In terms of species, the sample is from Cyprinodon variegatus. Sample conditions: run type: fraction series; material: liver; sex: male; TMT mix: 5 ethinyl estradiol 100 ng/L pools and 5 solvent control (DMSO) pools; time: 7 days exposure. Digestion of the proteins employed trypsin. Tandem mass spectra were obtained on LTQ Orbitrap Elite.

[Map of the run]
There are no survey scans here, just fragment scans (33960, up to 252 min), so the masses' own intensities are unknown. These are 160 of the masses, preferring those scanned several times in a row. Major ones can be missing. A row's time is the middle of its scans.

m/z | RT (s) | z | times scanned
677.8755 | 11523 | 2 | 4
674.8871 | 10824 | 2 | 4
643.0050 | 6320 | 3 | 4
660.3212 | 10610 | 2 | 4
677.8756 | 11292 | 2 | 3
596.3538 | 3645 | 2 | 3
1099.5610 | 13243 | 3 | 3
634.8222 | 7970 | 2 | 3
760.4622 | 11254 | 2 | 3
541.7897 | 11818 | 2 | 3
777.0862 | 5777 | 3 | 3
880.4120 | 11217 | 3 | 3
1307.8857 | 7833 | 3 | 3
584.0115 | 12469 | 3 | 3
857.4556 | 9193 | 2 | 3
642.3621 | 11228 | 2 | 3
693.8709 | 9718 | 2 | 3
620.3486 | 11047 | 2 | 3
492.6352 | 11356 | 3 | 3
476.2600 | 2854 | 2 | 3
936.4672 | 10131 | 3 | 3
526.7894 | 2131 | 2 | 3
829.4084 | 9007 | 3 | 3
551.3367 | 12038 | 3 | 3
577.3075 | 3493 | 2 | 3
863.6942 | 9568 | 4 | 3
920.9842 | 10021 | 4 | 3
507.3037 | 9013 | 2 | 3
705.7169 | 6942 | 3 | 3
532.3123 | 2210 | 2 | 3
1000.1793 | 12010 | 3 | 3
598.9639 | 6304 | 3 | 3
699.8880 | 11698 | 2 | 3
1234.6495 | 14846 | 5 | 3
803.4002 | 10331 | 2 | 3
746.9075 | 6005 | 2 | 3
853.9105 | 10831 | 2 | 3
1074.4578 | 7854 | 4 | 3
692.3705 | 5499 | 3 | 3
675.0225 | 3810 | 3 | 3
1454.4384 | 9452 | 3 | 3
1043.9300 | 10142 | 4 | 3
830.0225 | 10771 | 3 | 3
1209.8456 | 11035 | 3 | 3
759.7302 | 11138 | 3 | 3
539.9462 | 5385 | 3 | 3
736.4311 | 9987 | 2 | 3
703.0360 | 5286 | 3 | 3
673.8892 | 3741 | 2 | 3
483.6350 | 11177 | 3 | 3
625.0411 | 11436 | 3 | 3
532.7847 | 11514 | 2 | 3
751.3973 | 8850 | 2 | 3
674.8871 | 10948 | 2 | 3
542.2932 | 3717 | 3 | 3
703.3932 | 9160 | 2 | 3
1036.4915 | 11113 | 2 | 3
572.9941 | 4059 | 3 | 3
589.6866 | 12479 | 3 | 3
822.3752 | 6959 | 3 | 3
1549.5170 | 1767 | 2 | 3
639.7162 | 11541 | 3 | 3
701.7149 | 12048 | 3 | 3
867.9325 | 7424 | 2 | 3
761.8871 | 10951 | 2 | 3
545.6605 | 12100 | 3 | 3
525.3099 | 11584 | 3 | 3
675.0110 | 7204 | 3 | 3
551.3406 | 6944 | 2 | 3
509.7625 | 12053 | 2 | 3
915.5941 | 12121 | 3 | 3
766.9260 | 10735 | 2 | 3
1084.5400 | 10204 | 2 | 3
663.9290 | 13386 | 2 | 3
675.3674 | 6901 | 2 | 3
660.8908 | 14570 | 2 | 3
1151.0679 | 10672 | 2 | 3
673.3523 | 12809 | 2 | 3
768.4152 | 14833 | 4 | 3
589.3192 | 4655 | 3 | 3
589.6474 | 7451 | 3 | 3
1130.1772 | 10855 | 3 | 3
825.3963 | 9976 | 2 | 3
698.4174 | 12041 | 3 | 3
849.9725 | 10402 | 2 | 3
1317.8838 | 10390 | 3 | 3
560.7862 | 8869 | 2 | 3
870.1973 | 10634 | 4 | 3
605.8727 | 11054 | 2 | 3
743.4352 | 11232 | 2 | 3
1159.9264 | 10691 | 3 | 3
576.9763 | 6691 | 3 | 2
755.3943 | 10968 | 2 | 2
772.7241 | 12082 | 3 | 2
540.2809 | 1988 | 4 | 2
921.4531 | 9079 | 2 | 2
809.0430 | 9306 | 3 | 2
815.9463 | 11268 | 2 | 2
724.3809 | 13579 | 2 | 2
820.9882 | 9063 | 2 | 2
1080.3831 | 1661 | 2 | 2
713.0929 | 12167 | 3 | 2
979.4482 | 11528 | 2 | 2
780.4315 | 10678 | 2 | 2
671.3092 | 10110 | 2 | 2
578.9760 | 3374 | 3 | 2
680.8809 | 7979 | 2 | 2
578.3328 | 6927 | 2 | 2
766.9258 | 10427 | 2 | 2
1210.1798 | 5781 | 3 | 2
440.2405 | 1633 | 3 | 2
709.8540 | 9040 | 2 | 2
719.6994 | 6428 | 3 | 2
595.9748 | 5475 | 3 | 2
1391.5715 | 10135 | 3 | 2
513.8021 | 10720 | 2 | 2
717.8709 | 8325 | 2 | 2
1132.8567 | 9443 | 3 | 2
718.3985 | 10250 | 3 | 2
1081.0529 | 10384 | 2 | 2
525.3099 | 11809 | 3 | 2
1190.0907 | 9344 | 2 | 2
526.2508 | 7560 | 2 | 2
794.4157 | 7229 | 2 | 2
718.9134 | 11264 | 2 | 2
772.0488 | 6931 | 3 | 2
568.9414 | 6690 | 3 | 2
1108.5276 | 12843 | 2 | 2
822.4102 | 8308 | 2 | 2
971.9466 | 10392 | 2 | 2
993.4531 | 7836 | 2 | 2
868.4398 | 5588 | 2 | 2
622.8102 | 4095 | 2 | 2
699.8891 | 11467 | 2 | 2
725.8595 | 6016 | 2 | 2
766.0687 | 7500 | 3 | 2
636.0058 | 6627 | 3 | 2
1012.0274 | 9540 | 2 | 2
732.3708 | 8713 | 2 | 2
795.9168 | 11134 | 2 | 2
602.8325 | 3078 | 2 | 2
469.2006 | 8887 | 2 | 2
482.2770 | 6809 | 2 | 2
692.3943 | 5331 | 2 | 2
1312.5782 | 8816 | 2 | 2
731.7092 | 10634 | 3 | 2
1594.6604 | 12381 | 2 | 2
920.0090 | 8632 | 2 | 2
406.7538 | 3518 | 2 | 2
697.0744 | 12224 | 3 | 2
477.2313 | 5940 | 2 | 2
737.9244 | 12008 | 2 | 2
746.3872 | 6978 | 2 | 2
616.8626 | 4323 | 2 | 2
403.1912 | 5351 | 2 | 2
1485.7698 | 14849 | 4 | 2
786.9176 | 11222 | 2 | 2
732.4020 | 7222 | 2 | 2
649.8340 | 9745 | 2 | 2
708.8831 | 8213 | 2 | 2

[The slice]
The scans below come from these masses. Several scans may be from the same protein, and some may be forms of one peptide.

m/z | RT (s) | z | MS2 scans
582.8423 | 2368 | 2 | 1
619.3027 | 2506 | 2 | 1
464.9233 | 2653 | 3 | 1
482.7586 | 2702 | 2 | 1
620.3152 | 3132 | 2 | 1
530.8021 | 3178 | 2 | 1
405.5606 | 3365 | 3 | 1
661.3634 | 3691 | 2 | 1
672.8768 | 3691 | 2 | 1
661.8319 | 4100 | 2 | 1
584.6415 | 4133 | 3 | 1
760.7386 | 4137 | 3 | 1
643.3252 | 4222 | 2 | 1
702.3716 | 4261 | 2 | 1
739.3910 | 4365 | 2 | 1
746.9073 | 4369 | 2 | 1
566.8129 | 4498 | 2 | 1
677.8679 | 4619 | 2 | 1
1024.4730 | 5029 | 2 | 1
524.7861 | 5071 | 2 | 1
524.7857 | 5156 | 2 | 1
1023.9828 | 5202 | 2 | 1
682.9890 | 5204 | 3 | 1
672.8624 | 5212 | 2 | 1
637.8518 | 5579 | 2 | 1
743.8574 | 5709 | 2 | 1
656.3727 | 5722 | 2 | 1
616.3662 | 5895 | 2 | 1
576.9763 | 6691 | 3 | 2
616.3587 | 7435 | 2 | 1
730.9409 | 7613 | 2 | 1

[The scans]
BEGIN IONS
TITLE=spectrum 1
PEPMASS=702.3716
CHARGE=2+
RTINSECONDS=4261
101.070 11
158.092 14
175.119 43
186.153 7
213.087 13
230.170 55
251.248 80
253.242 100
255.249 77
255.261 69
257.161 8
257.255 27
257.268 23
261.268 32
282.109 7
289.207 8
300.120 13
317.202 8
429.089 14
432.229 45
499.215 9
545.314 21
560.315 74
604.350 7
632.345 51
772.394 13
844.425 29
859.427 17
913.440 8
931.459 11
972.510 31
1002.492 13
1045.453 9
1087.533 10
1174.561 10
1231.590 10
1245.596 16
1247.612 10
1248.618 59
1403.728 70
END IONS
Annotation:
y1	175.119
y5	560.315
y7	772.394
y8	859.427
y9	972.510
y10	1087.533
b1	317.202
b2	432.229
b3	545.314
b4	632.345
b6	844.425
b7	931.459
b8	1002.492
y1-NH3	158.092
y2-NH3	257.161
b7-H2O	913.440
a1	289.207
a4	604.350
precursor	1403.728
internal SPD-H2O	282.109
internal SPD	300.120
internal PDSAQ	499.215
imm Q	101.070
cleaved tag	230.170
Shortlist:
1. [TMT6plex]-SDLSPDSAQVR | 0.99

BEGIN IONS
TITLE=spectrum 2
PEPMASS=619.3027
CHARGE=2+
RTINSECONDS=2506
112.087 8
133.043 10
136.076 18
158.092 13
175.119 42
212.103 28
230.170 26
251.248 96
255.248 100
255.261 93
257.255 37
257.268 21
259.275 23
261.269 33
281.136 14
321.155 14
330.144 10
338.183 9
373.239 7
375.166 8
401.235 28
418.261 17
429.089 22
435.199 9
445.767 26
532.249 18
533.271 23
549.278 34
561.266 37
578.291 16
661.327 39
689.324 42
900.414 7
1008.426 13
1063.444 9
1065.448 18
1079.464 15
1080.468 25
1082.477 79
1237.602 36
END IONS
Annotation:
y1	175.119
y2	338.183
y4	549.278
b2	401.235
b3	561.266
b4	689.324
b6	900.414
y1-NH3	158.092
y2-NH3	321.155
y3-NH3	435.199
y4-NH3	532.249
a2	373.239
a3	533.271
a4	661.327
precursor	1237.602
internal PNY	375.166
imm R-NH3	112.087
imm C(cam)	133.043
imm Y	136.076
cleaved tag	230.170
Shortlist:
1. [TMT6plex]-GNC[Carbamidomethyl]QPNYR | 0.99

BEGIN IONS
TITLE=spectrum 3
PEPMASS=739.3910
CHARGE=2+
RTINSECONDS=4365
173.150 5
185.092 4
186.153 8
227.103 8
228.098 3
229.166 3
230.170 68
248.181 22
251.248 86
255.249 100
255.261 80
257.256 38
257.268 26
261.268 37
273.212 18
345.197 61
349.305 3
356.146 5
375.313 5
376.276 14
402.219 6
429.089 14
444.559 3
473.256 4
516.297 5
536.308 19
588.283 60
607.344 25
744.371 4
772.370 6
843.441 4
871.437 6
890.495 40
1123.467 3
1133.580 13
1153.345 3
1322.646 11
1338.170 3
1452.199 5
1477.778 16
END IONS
Annotation:
y1	376.276
y2	536.308
y3	607.344
y6	890.495
y9	1133.580
b1	345.197
b2	402.219
b3	473.256
b4	588.283
b6	772.370
b7	871.437
a6	744.371
a7	843.441
precursor	1477.778
cleaved tag	230.170
Shortlist:
1. [TMT6plex]-N[Deamidated]GADPSVAC[Carbamidomethyl]K[TMT6plex] | 0.99

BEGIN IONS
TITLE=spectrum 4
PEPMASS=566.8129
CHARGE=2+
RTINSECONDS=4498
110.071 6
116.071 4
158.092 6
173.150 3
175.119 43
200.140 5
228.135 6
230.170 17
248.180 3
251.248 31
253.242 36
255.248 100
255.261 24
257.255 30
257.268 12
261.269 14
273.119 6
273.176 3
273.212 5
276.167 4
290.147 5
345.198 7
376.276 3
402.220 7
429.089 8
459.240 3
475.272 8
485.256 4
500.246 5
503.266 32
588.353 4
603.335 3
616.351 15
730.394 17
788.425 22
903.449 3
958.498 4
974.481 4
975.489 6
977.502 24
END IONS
Annotation:
y1	175.119
y2	290.147
y7	788.425
b1	345.198
b2	402.220
b3	503.266
b4	616.351
b5	730.394
b7	958.498
y1-NH3	158.092
y2-NH3	273.119
y4-NH3	500.246
b3-H2O	485.256
a3	475.272
a4	588.353
cleaved tag	230.170
Shortlist:
1. [TMT6plex]-DGTINLDR | 0.99

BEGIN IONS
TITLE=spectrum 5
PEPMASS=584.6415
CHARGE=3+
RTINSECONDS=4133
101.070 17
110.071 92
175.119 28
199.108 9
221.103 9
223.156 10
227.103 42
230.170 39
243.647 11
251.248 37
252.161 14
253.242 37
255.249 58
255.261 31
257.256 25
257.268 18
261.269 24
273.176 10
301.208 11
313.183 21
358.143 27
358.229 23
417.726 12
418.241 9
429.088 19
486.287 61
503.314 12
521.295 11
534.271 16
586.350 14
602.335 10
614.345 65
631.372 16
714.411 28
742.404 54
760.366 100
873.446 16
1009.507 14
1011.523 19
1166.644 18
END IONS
Annotation:
y1	175.119
y4	534.271
y6	760.366
y7	873.446
b1	301.208
b2	358.229
b3	486.287
b4	614.345
b5	742.404
a4	586.350
a5	714.411
internal PE-CO	199.108
internal PE	227.103
internal PEM	358.143
imm Q	101.070
imm H	110.071
cleaved tag	230.170
Shortlist:
1. [TMT6plex]-AGQQQHIPEMVER | 0.99

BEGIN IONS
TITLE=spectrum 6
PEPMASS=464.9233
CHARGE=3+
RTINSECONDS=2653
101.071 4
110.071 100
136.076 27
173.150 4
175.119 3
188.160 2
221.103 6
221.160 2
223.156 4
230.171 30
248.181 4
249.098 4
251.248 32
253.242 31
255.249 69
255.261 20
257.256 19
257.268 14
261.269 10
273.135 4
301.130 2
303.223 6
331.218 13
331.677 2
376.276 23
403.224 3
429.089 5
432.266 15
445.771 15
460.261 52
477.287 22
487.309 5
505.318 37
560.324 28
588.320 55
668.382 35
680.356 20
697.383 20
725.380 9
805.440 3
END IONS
Annotation:
y1	376.276
y2	505.318
y3	668.382
y4	805.440
y4 2+	403.224
b1	331.218
b2	460.261
b3	588.320
b4	725.380
y2-H2O	487.309
a1	303.223
a2	432.266
a3	560.324
a4	697.383
internal HY-CO	273.135
internal HY	301.130
imm Q	101.071
imm H	110.071
imm Y	136.076
cleaved tag	230.171
Shortlist:
1. [TMT6plex]-TEQHYEK[TMT6plex] | 0.99

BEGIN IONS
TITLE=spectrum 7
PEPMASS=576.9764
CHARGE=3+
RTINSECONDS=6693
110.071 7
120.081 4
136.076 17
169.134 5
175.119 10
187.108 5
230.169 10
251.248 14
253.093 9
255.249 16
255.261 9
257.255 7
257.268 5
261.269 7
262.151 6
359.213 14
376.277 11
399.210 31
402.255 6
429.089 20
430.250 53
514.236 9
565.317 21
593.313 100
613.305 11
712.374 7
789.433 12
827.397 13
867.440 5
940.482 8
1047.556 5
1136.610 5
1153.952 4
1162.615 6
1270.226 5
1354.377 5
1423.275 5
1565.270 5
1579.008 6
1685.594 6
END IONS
Annotation:
y1	175.119
y2	262.151
y3	399.210
y4	514.236
y5	613.305
y6	712.374
y7	827.397
y8	940.482
y10	1136.610
b1	359.213
b2	430.250
b3	593.313
b5	789.433
a2	402.255
a3	565.317
internal DH	253.093
imm H	110.071
imm Y	136.076
cleaved tag	230.169
Shortlist:
1. [TMT6plex]-EAYPVLDVVDHSR | 0.99

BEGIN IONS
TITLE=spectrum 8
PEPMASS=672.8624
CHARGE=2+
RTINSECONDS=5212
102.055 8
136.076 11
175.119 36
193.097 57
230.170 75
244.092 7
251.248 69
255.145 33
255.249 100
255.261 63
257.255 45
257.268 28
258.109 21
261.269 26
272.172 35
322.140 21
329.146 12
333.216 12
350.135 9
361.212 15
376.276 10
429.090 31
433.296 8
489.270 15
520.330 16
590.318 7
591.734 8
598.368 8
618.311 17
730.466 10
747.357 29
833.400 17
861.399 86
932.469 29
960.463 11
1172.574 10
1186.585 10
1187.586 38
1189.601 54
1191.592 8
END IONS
Annotation:
y1	175.119
y2	272.172
y5	598.368
b1	361.212
b2	489.270
b3	618.311
b4	747.357
b5	861.399
b6	960.463
y2-NH3	255.145
a1	333.216
a3	590.318
a5	833.400
a6	932.469
imm E	102.055
cleaved tag	230.170
Shortlist:
1. [TMT6plex]-MQEENVIPR | 0.99

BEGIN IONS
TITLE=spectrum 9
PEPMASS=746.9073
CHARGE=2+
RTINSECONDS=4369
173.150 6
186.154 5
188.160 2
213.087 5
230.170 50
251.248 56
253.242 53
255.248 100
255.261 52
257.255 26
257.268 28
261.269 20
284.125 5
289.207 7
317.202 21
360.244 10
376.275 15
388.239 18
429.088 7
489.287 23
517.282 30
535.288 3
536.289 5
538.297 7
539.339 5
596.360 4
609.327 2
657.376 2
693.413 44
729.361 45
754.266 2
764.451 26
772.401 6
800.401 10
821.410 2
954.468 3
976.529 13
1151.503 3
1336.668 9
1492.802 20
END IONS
Annotation:
y1	376.275
y2	539.339
y3	596.360
y4	693.413
y5	764.451
y7	976.529
b1	317.202
b2	388.239
b3	517.282
b5	729.361
b6	800.401
b8	954.468
a1	289.207
a2	360.244
a3	489.287
a6	772.401
precursor	1492.802
internal PDA	284.125
cleaved tag	230.170
Shortlist:
1. [TMT6plex]-SAEPDAPGYK[TMT6plex] | 0.99

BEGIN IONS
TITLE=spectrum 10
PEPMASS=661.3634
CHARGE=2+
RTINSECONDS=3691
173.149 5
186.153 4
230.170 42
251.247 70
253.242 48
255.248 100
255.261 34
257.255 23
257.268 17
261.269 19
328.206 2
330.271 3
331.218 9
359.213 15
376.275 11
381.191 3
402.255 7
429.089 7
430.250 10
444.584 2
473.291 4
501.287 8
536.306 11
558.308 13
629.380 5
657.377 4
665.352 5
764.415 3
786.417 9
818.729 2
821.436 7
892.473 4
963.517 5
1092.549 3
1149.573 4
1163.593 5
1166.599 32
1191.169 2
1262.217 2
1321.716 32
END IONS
Annotation:
y1	376.275
y2	536.306
y3	665.352
y4	764.415
y5	821.436
y6	892.473
y7	963.517
b1	359.213
b2	430.250
b3	501.287
b4	558.308
b5	657.377
b6	786.417
a1	331.218
a2	402.255
a3	473.291
a5	629.380
precursor	1321.716
cleaved tag	230.170
Shortlist:
1. [TMT6plex]-EAAGVEC[Carbamidomethyl]K[TMT6plex] | 0.99

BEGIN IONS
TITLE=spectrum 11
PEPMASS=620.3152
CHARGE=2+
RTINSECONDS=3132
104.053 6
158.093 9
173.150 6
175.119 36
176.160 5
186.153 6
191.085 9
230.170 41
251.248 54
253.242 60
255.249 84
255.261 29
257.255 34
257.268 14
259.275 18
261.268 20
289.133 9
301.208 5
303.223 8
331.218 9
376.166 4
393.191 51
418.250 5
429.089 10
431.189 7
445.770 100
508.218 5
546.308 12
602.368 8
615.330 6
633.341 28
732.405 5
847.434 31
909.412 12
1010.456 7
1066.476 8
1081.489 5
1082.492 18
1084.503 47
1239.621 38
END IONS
Annotation:
y1	175.119
y3	393.191
y4	508.218
y8	909.412
b1	331.218
b2	418.250
b3	546.308
b4	633.341
b5	732.405
b6	847.434
y1-NH3	158.093
y2-NH3	289.133
y3-NH3	376.166
b4-H2O	615.330
a1	303.223
precursor	1239.621
imm M	104.053
cleaved tag	230.170
Shortlist:
1. [TMT6plex]-TSQSVDSMR | 0.99

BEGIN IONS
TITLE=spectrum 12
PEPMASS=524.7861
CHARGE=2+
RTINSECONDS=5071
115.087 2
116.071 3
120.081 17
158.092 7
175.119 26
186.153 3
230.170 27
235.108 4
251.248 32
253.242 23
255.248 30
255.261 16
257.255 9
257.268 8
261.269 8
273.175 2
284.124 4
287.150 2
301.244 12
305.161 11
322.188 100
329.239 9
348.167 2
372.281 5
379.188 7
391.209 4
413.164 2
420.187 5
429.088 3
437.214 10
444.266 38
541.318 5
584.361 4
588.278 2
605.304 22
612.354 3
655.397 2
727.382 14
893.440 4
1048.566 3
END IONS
Annotation:
y1	175.119
y2	322.188
y3	437.214
y5	605.304
b1	329.239
b2	444.266
b3	541.318
b4	612.354
b5	727.382
y1-NH3	158.092
y2-NH3	305.161
y3-NH3	420.187
y5-NH3	588.278
a1	301.244
a4	584.361
precursor	1048.566
internal DPA	284.124
imm F	120.081
cleaved tag	230.170
Shortlist:
1. [TMT6plex]-VDPAN[Deamidated]FR | 0.99

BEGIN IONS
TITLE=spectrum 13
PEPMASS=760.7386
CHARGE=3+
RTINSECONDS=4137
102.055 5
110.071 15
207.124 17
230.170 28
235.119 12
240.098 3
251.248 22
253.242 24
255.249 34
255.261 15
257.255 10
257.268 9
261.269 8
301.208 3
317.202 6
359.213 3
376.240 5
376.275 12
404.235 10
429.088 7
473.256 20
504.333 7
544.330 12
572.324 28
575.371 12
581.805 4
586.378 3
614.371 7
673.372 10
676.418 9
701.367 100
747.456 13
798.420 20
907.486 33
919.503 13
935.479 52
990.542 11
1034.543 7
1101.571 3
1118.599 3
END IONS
Annotation:
y1	376.275
y2	504.333
y3	575.371
y4	676.418
y5	747.456
y7	919.503
y8	990.542
y9	1118.599
y11 2+	673.372
b1	359.213
b2	473.256
b3	572.324
b4	701.367
b5	798.420
b6	935.479
b7	1034.543
b8 2+	581.805
y9-NH3	1101.571
a3	544.330
a6	907.486
internal PH-CO	207.124
internal PH	235.119
imm E	102.055
imm H	110.071
cleaved tag	230.170
Shortlist:
1. [TMT6plex]-ENVEPHVQQAGDATAQK[TMT6plex] | 0.99

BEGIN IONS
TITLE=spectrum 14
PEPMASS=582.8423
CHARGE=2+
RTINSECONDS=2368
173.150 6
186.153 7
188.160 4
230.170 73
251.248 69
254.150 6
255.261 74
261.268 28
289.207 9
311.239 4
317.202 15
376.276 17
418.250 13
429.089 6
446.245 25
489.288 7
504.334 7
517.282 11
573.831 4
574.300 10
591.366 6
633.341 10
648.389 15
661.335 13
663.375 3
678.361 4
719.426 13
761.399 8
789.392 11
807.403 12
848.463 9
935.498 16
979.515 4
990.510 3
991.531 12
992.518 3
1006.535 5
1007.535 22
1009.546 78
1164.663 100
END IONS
Annotation:
y1	376.276
y2	504.334
y3	591.366
y4	648.389
y5	719.426
y6	848.463
b1	317.202
b2	446.245
b3	517.282
b4	574.300
b5	661.335
b6	789.392
a1	289.207
a2	418.250
a3	489.288
a5	633.341
a6	761.399
precursor-H2O 2+	573.831
precursor	1164.663
cleaved tag	230.170
Shortlist:
1. [TMT6plex]-SEAGSQK[TMT6plex] | 0.90

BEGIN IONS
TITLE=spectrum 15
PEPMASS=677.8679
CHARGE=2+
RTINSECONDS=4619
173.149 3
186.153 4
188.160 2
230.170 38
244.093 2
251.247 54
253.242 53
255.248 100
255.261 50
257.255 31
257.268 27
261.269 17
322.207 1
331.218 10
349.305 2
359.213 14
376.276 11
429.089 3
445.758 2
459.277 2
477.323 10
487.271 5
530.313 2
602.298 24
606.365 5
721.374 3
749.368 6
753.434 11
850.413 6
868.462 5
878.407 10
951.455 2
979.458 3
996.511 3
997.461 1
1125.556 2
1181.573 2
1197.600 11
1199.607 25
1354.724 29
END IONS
Annotation:
y1	376.276
y2	477.323
y3	606.365
y4	753.434
y5	868.462
y6	996.511
b1	359.213
b2	487.271
b3	602.298
b4	749.368
b5	878.407
b6	979.458
a1	331.218
a2	459.277
a4	721.374
a5	850.413
a6	951.455
precursor	1354.724
cleaved tag	230.170
Shortlist:
1. [TMT6plex]-EQDFETK[TMT6plex] | 0.99

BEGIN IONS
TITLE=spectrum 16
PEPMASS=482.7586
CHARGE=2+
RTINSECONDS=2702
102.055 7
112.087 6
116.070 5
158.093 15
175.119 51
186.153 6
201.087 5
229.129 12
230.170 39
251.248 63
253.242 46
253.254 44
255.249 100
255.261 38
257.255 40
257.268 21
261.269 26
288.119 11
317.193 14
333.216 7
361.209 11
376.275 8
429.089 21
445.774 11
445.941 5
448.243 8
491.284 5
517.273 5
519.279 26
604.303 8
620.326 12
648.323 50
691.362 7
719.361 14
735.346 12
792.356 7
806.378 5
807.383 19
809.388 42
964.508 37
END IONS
Annotation:
y1	175.119
y3	317.193
y5	517.273
y6	604.303
b1	361.209
b2	448.243
b3	519.279
b4	648.323
b5	719.361
y1-NH3	158.093
y2-NH3	229.129
a1	333.216
a3	491.284
a4	620.326
a5	691.362
precursor	964.508
internal SAE	288.119
imm E	102.055
imm R-NH3	112.087
cleaved tag	230.170
Shortlist:
1. [TMT6plex]-MSAEAAR | 0.99

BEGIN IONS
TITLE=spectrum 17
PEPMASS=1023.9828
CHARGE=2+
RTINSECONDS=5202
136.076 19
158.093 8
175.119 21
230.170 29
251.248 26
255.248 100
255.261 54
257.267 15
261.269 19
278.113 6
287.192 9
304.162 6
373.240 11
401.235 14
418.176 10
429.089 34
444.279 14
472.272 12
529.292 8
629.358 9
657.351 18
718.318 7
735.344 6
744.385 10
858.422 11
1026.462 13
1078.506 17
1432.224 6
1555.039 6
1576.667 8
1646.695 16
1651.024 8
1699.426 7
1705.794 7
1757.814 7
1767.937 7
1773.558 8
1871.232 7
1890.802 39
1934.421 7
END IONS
Annotation:
y1	175.119
y2	304.162
y6	735.344
y9	1026.462
b1	287.192
b2	401.235
b3	472.272
b4	529.292
b5	657.351
b6	744.385
b7	858.422
b9	1078.506
y1-NH3	158.093
y3-NH3	418.176
y6-NH3	718.318
a2	373.240
a3	444.279
a5	629.358
imm Y	136.076
cleaved tag	230.170
Shortlist:
1. [TMT6plex]-GNAGQSNYGYANSVMER | 0.99

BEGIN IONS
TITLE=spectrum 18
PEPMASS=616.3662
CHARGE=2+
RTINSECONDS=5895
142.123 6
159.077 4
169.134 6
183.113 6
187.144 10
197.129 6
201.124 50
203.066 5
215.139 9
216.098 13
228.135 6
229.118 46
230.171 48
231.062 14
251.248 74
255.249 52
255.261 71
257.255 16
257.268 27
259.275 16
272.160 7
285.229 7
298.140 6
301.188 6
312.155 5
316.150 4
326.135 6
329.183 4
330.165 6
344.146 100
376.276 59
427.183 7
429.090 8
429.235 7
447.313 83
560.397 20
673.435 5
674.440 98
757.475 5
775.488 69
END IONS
Annotation:
y1	376.276
y2	447.313
y3	560.397
y5	674.440
y6	775.488
b2	229.118
b3	344.146
y6-H2O	757.475
b3-H2O	326.135
a2	201.124
a3	316.150
internal TG	159.077
internal LT-CO	187.144
internal LT-H2O	197.129
internal DD-CO	203.066
internal LT	215.139
internal TGG	216.098
internal GGL	228.135
internal DD	231.062
internal LTG	272.160
internal DLT-H2O	312.155
internal LTGG	329.183
internal DLT	330.165
cleaved tag	230.171
Shortlist:
1. IDDLTGGLAK[TMT6plex] | 0.90

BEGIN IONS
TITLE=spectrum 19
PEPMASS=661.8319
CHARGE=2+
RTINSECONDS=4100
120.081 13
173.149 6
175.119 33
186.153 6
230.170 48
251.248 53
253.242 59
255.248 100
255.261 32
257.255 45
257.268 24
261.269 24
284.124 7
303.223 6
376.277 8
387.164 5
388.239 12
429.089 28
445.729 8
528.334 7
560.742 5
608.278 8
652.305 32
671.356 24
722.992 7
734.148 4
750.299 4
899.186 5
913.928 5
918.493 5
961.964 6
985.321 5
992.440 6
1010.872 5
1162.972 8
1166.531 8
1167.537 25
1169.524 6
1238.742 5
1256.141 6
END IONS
Annotation:
y1	175.119
y5	652.305
y9	992.440
b2	388.239
b5	671.356
y3-NH3	387.164
y6-NH3	750.299
a1	303.223
imm F	120.081
cleaved tag	230.170
Shortlist:
1. [TMT6plex]-TGPADTFNDR | 0.90

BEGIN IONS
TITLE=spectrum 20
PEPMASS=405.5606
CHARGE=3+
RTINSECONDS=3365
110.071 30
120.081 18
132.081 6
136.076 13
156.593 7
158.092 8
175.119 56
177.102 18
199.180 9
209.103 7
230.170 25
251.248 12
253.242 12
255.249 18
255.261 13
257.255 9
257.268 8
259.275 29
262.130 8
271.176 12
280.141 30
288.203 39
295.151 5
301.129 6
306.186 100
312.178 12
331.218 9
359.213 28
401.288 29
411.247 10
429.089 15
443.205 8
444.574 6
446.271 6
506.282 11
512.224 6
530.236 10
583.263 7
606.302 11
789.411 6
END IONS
Annotation:
y1	175.119
y2	288.203
y3	401.288
b3	280.141
b4	443.205
b5	530.236
y1-NH3	158.092
y2-NH3	271.176
b3-H2O	262.130
b5-H2O	512.224
b6-H2O	583.263
imm H	110.071
imm Y	136.076
Shortlist:
1. AAHYSANVIIR | 0.99

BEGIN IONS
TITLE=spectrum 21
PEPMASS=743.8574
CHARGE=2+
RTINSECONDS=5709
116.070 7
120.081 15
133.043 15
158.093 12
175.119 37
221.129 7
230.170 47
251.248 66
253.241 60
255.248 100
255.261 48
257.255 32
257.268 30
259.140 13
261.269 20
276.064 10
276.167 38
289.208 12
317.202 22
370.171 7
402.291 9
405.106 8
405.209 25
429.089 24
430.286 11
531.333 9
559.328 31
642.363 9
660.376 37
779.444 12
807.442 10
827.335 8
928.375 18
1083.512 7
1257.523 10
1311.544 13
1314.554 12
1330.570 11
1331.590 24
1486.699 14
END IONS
Annotation:
y1	175.119
y2	276.167
y3	405.209
y6	827.335
y7	928.375
b1	317.202
b2	430.286
b3	559.328
b4	660.376
b5	807.442
y1-NH3	158.093
y2-NH3	259.140
b4-H2O	642.363
a1	289.208
a2	402.291
a3	531.333
a5	779.444
precursor	1486.699
internal C[Carbamidomethyl]DE	405.106
imm F	120.081
imm C(cam)	133.043
cleaved tag	230.170
Shortlist:
1. [TMT6plex]-SLETFC[Carbamidomethyl]DETR | 0.99

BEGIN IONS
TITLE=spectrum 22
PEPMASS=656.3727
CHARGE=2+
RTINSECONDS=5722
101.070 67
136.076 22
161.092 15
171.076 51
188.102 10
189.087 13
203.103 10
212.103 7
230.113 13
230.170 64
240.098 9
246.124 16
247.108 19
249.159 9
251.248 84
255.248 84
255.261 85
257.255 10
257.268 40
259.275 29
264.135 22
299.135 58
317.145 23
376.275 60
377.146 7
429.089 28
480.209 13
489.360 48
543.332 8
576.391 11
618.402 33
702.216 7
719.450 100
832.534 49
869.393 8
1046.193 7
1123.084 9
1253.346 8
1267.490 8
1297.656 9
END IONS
Annotation:
y1	376.275
y2	489.360
y3	618.402
y4	719.450
y5	832.534
b2	189.087
b3	317.145
b4	480.209
b2-H2O	171.076
b3-H2O	299.135
a2	161.092
internal TQ-H2O	212.103
internal TQ	230.113
imm Q	101.070
imm Y	136.076
cleaved tag	230.170
Shortlist:
1. STQYLTELK[TMT6plex] | 0.99

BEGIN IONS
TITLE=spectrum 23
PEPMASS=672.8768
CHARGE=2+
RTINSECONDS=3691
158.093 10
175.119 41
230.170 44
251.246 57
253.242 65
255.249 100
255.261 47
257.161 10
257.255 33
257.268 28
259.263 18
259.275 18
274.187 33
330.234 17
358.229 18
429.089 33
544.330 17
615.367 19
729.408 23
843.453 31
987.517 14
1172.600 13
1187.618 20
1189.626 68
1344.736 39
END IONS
Annotation:
y1	175.119
y2	274.187
y9	987.517
b1	358.229
b3	544.330
b4	615.367
b5	729.408
b6	843.453
y1-NH3	158.093
y2-NH3	257.161
a1	330.234
precursor	1344.736
cleaved tag	230.170
Shortlist:
1. [TMT6plex]-QSVANNVEVR | 0.99

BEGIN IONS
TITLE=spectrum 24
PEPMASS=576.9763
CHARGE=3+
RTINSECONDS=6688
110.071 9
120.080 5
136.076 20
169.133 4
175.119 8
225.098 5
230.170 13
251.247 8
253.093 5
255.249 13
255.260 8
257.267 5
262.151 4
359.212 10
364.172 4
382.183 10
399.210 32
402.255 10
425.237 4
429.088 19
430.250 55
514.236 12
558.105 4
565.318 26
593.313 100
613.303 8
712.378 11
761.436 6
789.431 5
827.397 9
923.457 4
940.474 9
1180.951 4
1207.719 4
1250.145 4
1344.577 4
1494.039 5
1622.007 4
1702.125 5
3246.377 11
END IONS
Same precursor as scan 7 and at about the same time. Recurring here: that scan's b5, y1, y2, y3, y4, y5, y6 and y7.
Annotation:
y1	175.119
y2	262.151
y3	399.210
y4	514.236
y5	613.303
y6	712.378
y7	827.397
b1	359.212
b2	430.250
b3	593.313
b5	789.431
y3-NH3	382.183
y8-NH3	923.457
a2	402.255
a3	565.318
a5	761.436
internal HS	225.098
internal DH	253.093
internal PVLD	425.237
imm H	110.071
imm Y	136.076
cleaved tag	230.170
Shortlist:
1. [TMT6plex]-EAYPVLDVVDHSR | 0.99

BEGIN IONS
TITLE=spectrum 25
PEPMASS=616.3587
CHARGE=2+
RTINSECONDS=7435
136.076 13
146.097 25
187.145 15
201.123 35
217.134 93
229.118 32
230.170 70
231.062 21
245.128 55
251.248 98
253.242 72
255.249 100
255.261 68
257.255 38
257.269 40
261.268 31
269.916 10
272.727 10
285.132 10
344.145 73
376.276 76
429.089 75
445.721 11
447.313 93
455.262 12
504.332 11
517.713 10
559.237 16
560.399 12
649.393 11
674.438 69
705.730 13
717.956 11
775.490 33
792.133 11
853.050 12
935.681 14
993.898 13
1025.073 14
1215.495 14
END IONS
Same precursor as scan 18, but 26 min later. The peaks in common include scan 18's b2, b3, y1, y2, y3, y5 and y6.
Annotation:
y1	376.276
y2	447.313
y3	560.399
y5	674.438
y6	775.490
b2	229.118
b3	344.145
a2	201.123
cleaved tag	230.170
Shortlist:
1. IDDLTGGLAK[TMT6plex] | 0.99

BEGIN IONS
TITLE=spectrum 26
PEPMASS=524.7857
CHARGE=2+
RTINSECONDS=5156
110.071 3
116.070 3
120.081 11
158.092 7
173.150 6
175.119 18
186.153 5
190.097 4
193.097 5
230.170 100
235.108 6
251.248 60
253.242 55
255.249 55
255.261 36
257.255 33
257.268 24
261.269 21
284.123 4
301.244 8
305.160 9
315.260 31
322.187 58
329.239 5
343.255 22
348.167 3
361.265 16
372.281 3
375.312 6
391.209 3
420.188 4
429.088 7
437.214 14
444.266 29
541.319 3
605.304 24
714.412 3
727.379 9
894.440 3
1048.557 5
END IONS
The same precursor as scan 12. Shared peaks include scan 12's b1, b2, b3, b5, y1, y2, y3 and y5.
Annotation:
y1	175.119
y2	322.187
y3	437.214
y5	605.304
b1	329.239
b2	444.266
b3	541.319
b5	727.379
y1-NH3	158.092
y2-NH3	305.160
y3-NH3	420.188
a1	301.244
precursor	1048.557
internal DPA	284.123
imm F	120.081
cleaved tag	230.170
Shortlist:
1. [TMT6plex]-VDPAN[Deamidated]FR | 0.99

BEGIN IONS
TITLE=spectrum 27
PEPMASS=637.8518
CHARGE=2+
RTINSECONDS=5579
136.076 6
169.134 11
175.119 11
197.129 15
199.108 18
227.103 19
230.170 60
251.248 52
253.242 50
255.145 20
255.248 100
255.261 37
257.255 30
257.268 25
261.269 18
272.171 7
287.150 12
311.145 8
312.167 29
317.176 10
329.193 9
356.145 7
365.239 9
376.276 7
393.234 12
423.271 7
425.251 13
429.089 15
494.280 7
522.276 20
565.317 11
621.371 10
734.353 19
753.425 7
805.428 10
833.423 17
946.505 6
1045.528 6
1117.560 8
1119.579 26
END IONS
Annotation:
y1	175.119
y2	272.171
y3	329.193
y7	753.425
b1	393.234
b2	522.276
b4	734.353
b5	833.423
b6	946.505
y2-NH3	255.145
y3-NH3	312.167
y4-NH3	425.251
y6-NH3	621.371
a1	365.239
a2	494.280
a5	805.428
imm Y	136.076
cleaved tag	230.170
Shortlist:
1. [TMT6plex]-YEDPVLGPR | 0.99

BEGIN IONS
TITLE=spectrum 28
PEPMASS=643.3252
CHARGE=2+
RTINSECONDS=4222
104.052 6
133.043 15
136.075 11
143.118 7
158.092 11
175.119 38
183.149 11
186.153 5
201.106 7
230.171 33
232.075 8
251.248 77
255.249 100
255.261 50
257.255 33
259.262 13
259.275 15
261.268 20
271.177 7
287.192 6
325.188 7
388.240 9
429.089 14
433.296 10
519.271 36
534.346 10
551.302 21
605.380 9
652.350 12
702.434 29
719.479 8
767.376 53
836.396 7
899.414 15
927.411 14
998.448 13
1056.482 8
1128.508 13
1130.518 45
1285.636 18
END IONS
Annotation:
y1	175.119
y4	519.271
b1	287.192
b2	388.240
b3	551.302
b4	652.350
b5	767.376
b6	927.411
b7	998.448
y1-NH3	158.092
y2-NH3	271.177
a6	899.414
precursor	1285.636
imm C(cam)	133.043
imm Y	136.075
cleaved tag	230.171
Shortlist:
1. [TMT6plex]-GTYTDC[Carbamidomethyl]ALR | 0.99

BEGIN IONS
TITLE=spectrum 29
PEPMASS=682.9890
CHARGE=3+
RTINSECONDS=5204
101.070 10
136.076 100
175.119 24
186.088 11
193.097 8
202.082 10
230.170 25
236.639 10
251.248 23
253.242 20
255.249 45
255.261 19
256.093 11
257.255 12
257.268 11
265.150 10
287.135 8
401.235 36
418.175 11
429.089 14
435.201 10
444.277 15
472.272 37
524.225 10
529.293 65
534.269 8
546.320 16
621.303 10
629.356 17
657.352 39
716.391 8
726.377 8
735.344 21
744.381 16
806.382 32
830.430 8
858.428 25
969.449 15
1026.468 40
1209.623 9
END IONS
Same neutral mass as scan 17, in a different charge state and at about the same time. Shared peaks include scan 17's b3, b4, b5, b6, b7, y1, y6 and y9.
Annotation:
y1	175.119
y3	435.201
y4	534.269
y5	621.303
y6	735.344
y7	806.382
y8	969.449
y9	1026.468
b2	401.235
b3	472.272
b4	529.293
b5	657.352
b6	744.381
b7	858.428
y2-NH3	287.135
y3-NH3	418.175
b6-H2O	726.377
a3	444.277
a5	629.356
a6	716.391
a7	830.430
internal NA	186.088
internal SN	202.082
imm Q	101.070
imm Y	136.076
cleaved tag	230.170
Shortlist:
1. [TMT6plex]-GNAGQSNYGYANSVMER | 0.99

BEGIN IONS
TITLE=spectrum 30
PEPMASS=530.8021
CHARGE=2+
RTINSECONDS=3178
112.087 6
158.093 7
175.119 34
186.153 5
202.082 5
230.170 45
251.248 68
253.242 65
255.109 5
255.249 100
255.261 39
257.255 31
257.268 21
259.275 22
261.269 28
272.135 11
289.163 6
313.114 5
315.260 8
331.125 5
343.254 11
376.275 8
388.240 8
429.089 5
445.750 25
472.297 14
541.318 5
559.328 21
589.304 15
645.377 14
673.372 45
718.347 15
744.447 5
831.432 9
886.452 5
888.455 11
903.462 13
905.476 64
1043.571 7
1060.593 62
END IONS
Annotation:
y1	175.119
y2	289.163
y5	589.304
y6	718.347
b1	343.254
b2	472.297
b3	559.328
b4	673.372
y1-NH3	158.093
y2-NH3	272.135
b3-H2O	541.318
a1	315.260
a4	645.377
precursor	1060.593
internal ESN-H2O	313.114
internal ESN	331.125
imm R-NH3	112.087
cleaved tag	230.170
Shortlist:
1. [TMT6plex]-LESNVNR | 0.99

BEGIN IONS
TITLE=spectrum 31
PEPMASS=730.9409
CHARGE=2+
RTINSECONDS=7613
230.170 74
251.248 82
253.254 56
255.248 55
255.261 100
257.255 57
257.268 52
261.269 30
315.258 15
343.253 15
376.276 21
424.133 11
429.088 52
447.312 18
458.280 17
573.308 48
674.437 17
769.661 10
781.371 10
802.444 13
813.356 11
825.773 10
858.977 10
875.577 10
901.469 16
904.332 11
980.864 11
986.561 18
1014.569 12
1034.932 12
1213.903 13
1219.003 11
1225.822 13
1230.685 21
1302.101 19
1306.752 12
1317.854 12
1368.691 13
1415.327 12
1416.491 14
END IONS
Compared with scan 18, this peptide measures about 229.15 Da heavier. Shared peaks include scan 18's y1, y2 and y5. Shifted by that mass: scan 18's b2 to 458.280, b3 to 573.308.
Annotation:
y1	376.276
y2	447.312
y5	674.437
b1	343.253
b2	458.280
b3	573.308
b8	1014.569
y8-NH3	986.561
a1	315.258
cleaved tag	230.170
Shortlist:
1. [TMT6plex]-IDDLTGGLAK[TMT6plex] | 0.99

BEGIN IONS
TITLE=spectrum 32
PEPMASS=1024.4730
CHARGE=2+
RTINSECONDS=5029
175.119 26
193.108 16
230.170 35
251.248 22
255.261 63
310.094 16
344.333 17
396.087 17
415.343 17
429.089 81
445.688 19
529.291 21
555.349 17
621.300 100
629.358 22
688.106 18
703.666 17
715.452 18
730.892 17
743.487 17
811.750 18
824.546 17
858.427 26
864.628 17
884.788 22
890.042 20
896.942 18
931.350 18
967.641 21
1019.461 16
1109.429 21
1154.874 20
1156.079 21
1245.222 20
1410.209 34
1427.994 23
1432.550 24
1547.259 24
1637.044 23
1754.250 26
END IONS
Annotation:
y1	175.119
y5	621.300
b4	529.291
b7	858.427
cleaved tag	230.170
Shortlist:
1. [TMT6plex]-GNAGQSNYGYAN[Deamidated]SVMER | 0.50

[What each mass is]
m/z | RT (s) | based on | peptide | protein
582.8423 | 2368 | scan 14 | [TMT6plex]-SEAGSQK[TMT6plex] | Fatty acid synthase (A0A3Q2DDZ3)
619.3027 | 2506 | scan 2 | [TMT6plex]-GNC[Carbamidomethyl]QPNYR | N(4)-(Beta-N-acetylglucosaminyl)-L-asparaginase (A0A3Q2CE59)
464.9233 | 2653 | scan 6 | [TMT6plex]-TEQHYEK[TMT6plex] | Leucine--tRNA ligase, cytoplasmic (A0A3Q2D199)
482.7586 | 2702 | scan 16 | [TMT6plex]-MSAEAAR | Collagen alpha-2(VI) chain (A0A3Q2EA41)
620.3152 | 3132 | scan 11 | [TMT6plex]-TSQSVDSMR | Apolipoprotein Eb (A0A3Q2DAB1)
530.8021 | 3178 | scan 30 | [TMT6plex]-LESNVNR | Apolipoprotein Eb (A0A3Q2DAB1)
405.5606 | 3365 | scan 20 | AAHYSANVIIR | Adenosine kinase (A0A3Q2DBL2)
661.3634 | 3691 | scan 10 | [TMT6plex]-EAAGVEC[Carbamidomethyl]K[TMT6plex] | Fibronectin (A0A3Q2DZW3)
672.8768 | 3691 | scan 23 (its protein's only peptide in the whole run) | [TMT6plex]-QSVANNVEVR | AP-1 complex subunit mu-2 (A0A3Q2EE59) (rests on one peptide)
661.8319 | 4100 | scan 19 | [TMT6plex]-TGPADTFNDR | Leucine--tRNA ligase, cytoplasmic (A0A3Q2D199)
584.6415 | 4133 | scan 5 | [TMT6plex]-AGQQQHIPEMVER | PROP1-like PPR domain-containing protein (A0A3Q2E421)
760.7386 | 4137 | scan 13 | [TMT6plex]-ENVEPHVQQAGDATAQK[TMT6plex] | Apolipoprotein Eb (A0A3Q2DAB1)
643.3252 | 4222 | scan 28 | [TMT6plex]-GTYTDC[Carbamidomethyl]ALR | Collagen alpha-2(VI) chain (A0A3Q2EA41)
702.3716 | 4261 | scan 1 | [TMT6plex]-SDLSPDSAQVR | Hemoglobin subunit alpha-A (A0A3Q2D3G2) (or a close relative)
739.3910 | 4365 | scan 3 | [TMT6plex]-N[Deamidated]GADPSVAC[Carbamidomethyl]K[TMT6plex] | N(4)-(Beta-N-acetylglucosaminyl)-L-asparaginase (A0A3Q2CE59)
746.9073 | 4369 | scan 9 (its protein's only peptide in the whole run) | [TMT6plex]-SAEPDAPGYK[TMT6plex] | Heat shock protein 75 kDa, mitochondrial (A0A3Q2FGD8) (rests on one peptide)
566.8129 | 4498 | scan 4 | [TMT6plex]-DGTINLDR | Fatty acid synthase (A0A3Q2DDZ3)
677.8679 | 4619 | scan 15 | [TMT6plex]-EQDFETK[TMT6plex] | Adenosine kinase (A0A3Q2DBL2)
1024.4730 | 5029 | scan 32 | [TMT6plex]-GNAGQSNYGYAN[Deamidated]SVMER (only a guess) | Fatty acid synthase (A0A3Q2DDZ3), if the peptide is right
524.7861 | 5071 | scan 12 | [TMT6plex]-VDPAN[Deamidated]FR | Hemoglobin subunit alpha-A (A0A3Q2D3G2) (or a close relative)
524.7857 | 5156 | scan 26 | [TMT6plex]-VDPAN[Deamidated]FR | Hemoglobin subunit alpha-A (A0A3Q2D3G2) (or a close relative)
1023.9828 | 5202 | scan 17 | [TMT6plex]-GNAGQSNYGYANSVMER | Fatty acid synthase (A0A3Q2DDZ3)
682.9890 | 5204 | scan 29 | [TMT6plex]-GNAGQSNYGYANSVMER | Fatty acid synthase (A0A3Q2DDZ3)
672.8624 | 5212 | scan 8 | [TMT6plex]-MQEENVIPR | PROP1-like PPR domain-containing protein (A0A3Q2E421)
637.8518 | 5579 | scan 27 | [TMT6plex]-YEDPVLGPR | Leucine--tRNA ligase, cytoplasmic (A0A3Q2D199)
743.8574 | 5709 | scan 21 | [TMT6plex]-SLETFC[Carbamidomethyl]DETR | Leucine--tRNA ligase, cytoplasmic (A0A3Q2D199)
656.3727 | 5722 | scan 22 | STQYLTELK[TMT6plex] | Apolipoprotein Eb (A0A3Q2DAB1)
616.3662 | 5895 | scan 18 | IDDLTGGLAK[TMT6plex] | Hemoglobin subunit alpha-A (A0A3Q2D3G2) (or a close relative)
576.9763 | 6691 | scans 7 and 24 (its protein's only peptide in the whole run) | [TMT6plex]-EAYPVLDVVDHSR | Haloacid dehalogenase-like hydrolase domain-containing 5 (A0A3Q2CB50) (rests on one peptide)
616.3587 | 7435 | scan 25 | IDDLTGGLAK[TMT6plex] | Hemoglobin subunit alpha-A (A0A3Q2D3G2) (or a close relative)
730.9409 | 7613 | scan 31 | [TMT6plex]-IDDLTGGLAK[TMT6plex] | Hemoglobin subunit alpha-A (A0A3Q2D3G2) (or a close relative)

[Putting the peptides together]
- Scans 1, 12, 18, 25, 26 and 31: 3 peptides of Hemoglobin subunit alpha-A (A0A3Q2D3G2). These scans cover residues 48-58, 75-84 and 95-101 of its 143 residues.
- Scans 2 and 3: 2 peptides of N(4)-(Beta-N-acetylglucosaminyl)-L-asparaginase (A0A3Q2CE59). These scans cover residues 155-162 and 270-279 of its 338 residues.
- Scans 4, 14, 17 and 29: 3 peptides of Fatty acid synthase (A0A3Q2DDZ3). These scans cover residues 19-26, 49-65 and 141-147 of its 393 residues. Scan 32 may belong here too.
- Scans 5 and 8: 2 peptides of PROP1-like PPR domain-containing protein (A0A3Q2E421). These scans cover residues 327-339 and 1001-1009 of its 1421 residues.
- Scans 6, 19, 21 and 27: 4 peptides of Leucine--tRNA ligase, cytoplasmic (A0A3Q2D199). These scans cover residues 555-564, 792-801, 814-820 and 1124-1132 of its 1182 residues.
- Scans 11, 13, 22 and 30: 4 peptides of Apolipoprotein Eb (A0A3Q2DAB1). These scans cover residues 101-107, 190-198 and 245-270 of its 335 residues.
- Scans 15 and 20: 2 peptides of Adenosine kinase (A0A3Q2DBL2). These scans cover residues 259-265 and 348-358 of its 371 residues.
- Scans 16 and 28: 2 peptides of Collagen alpha-2(VI) chain (A0A3Q2EA41). These scans cover residues 118-126 and 163-169 of its 1011 residues.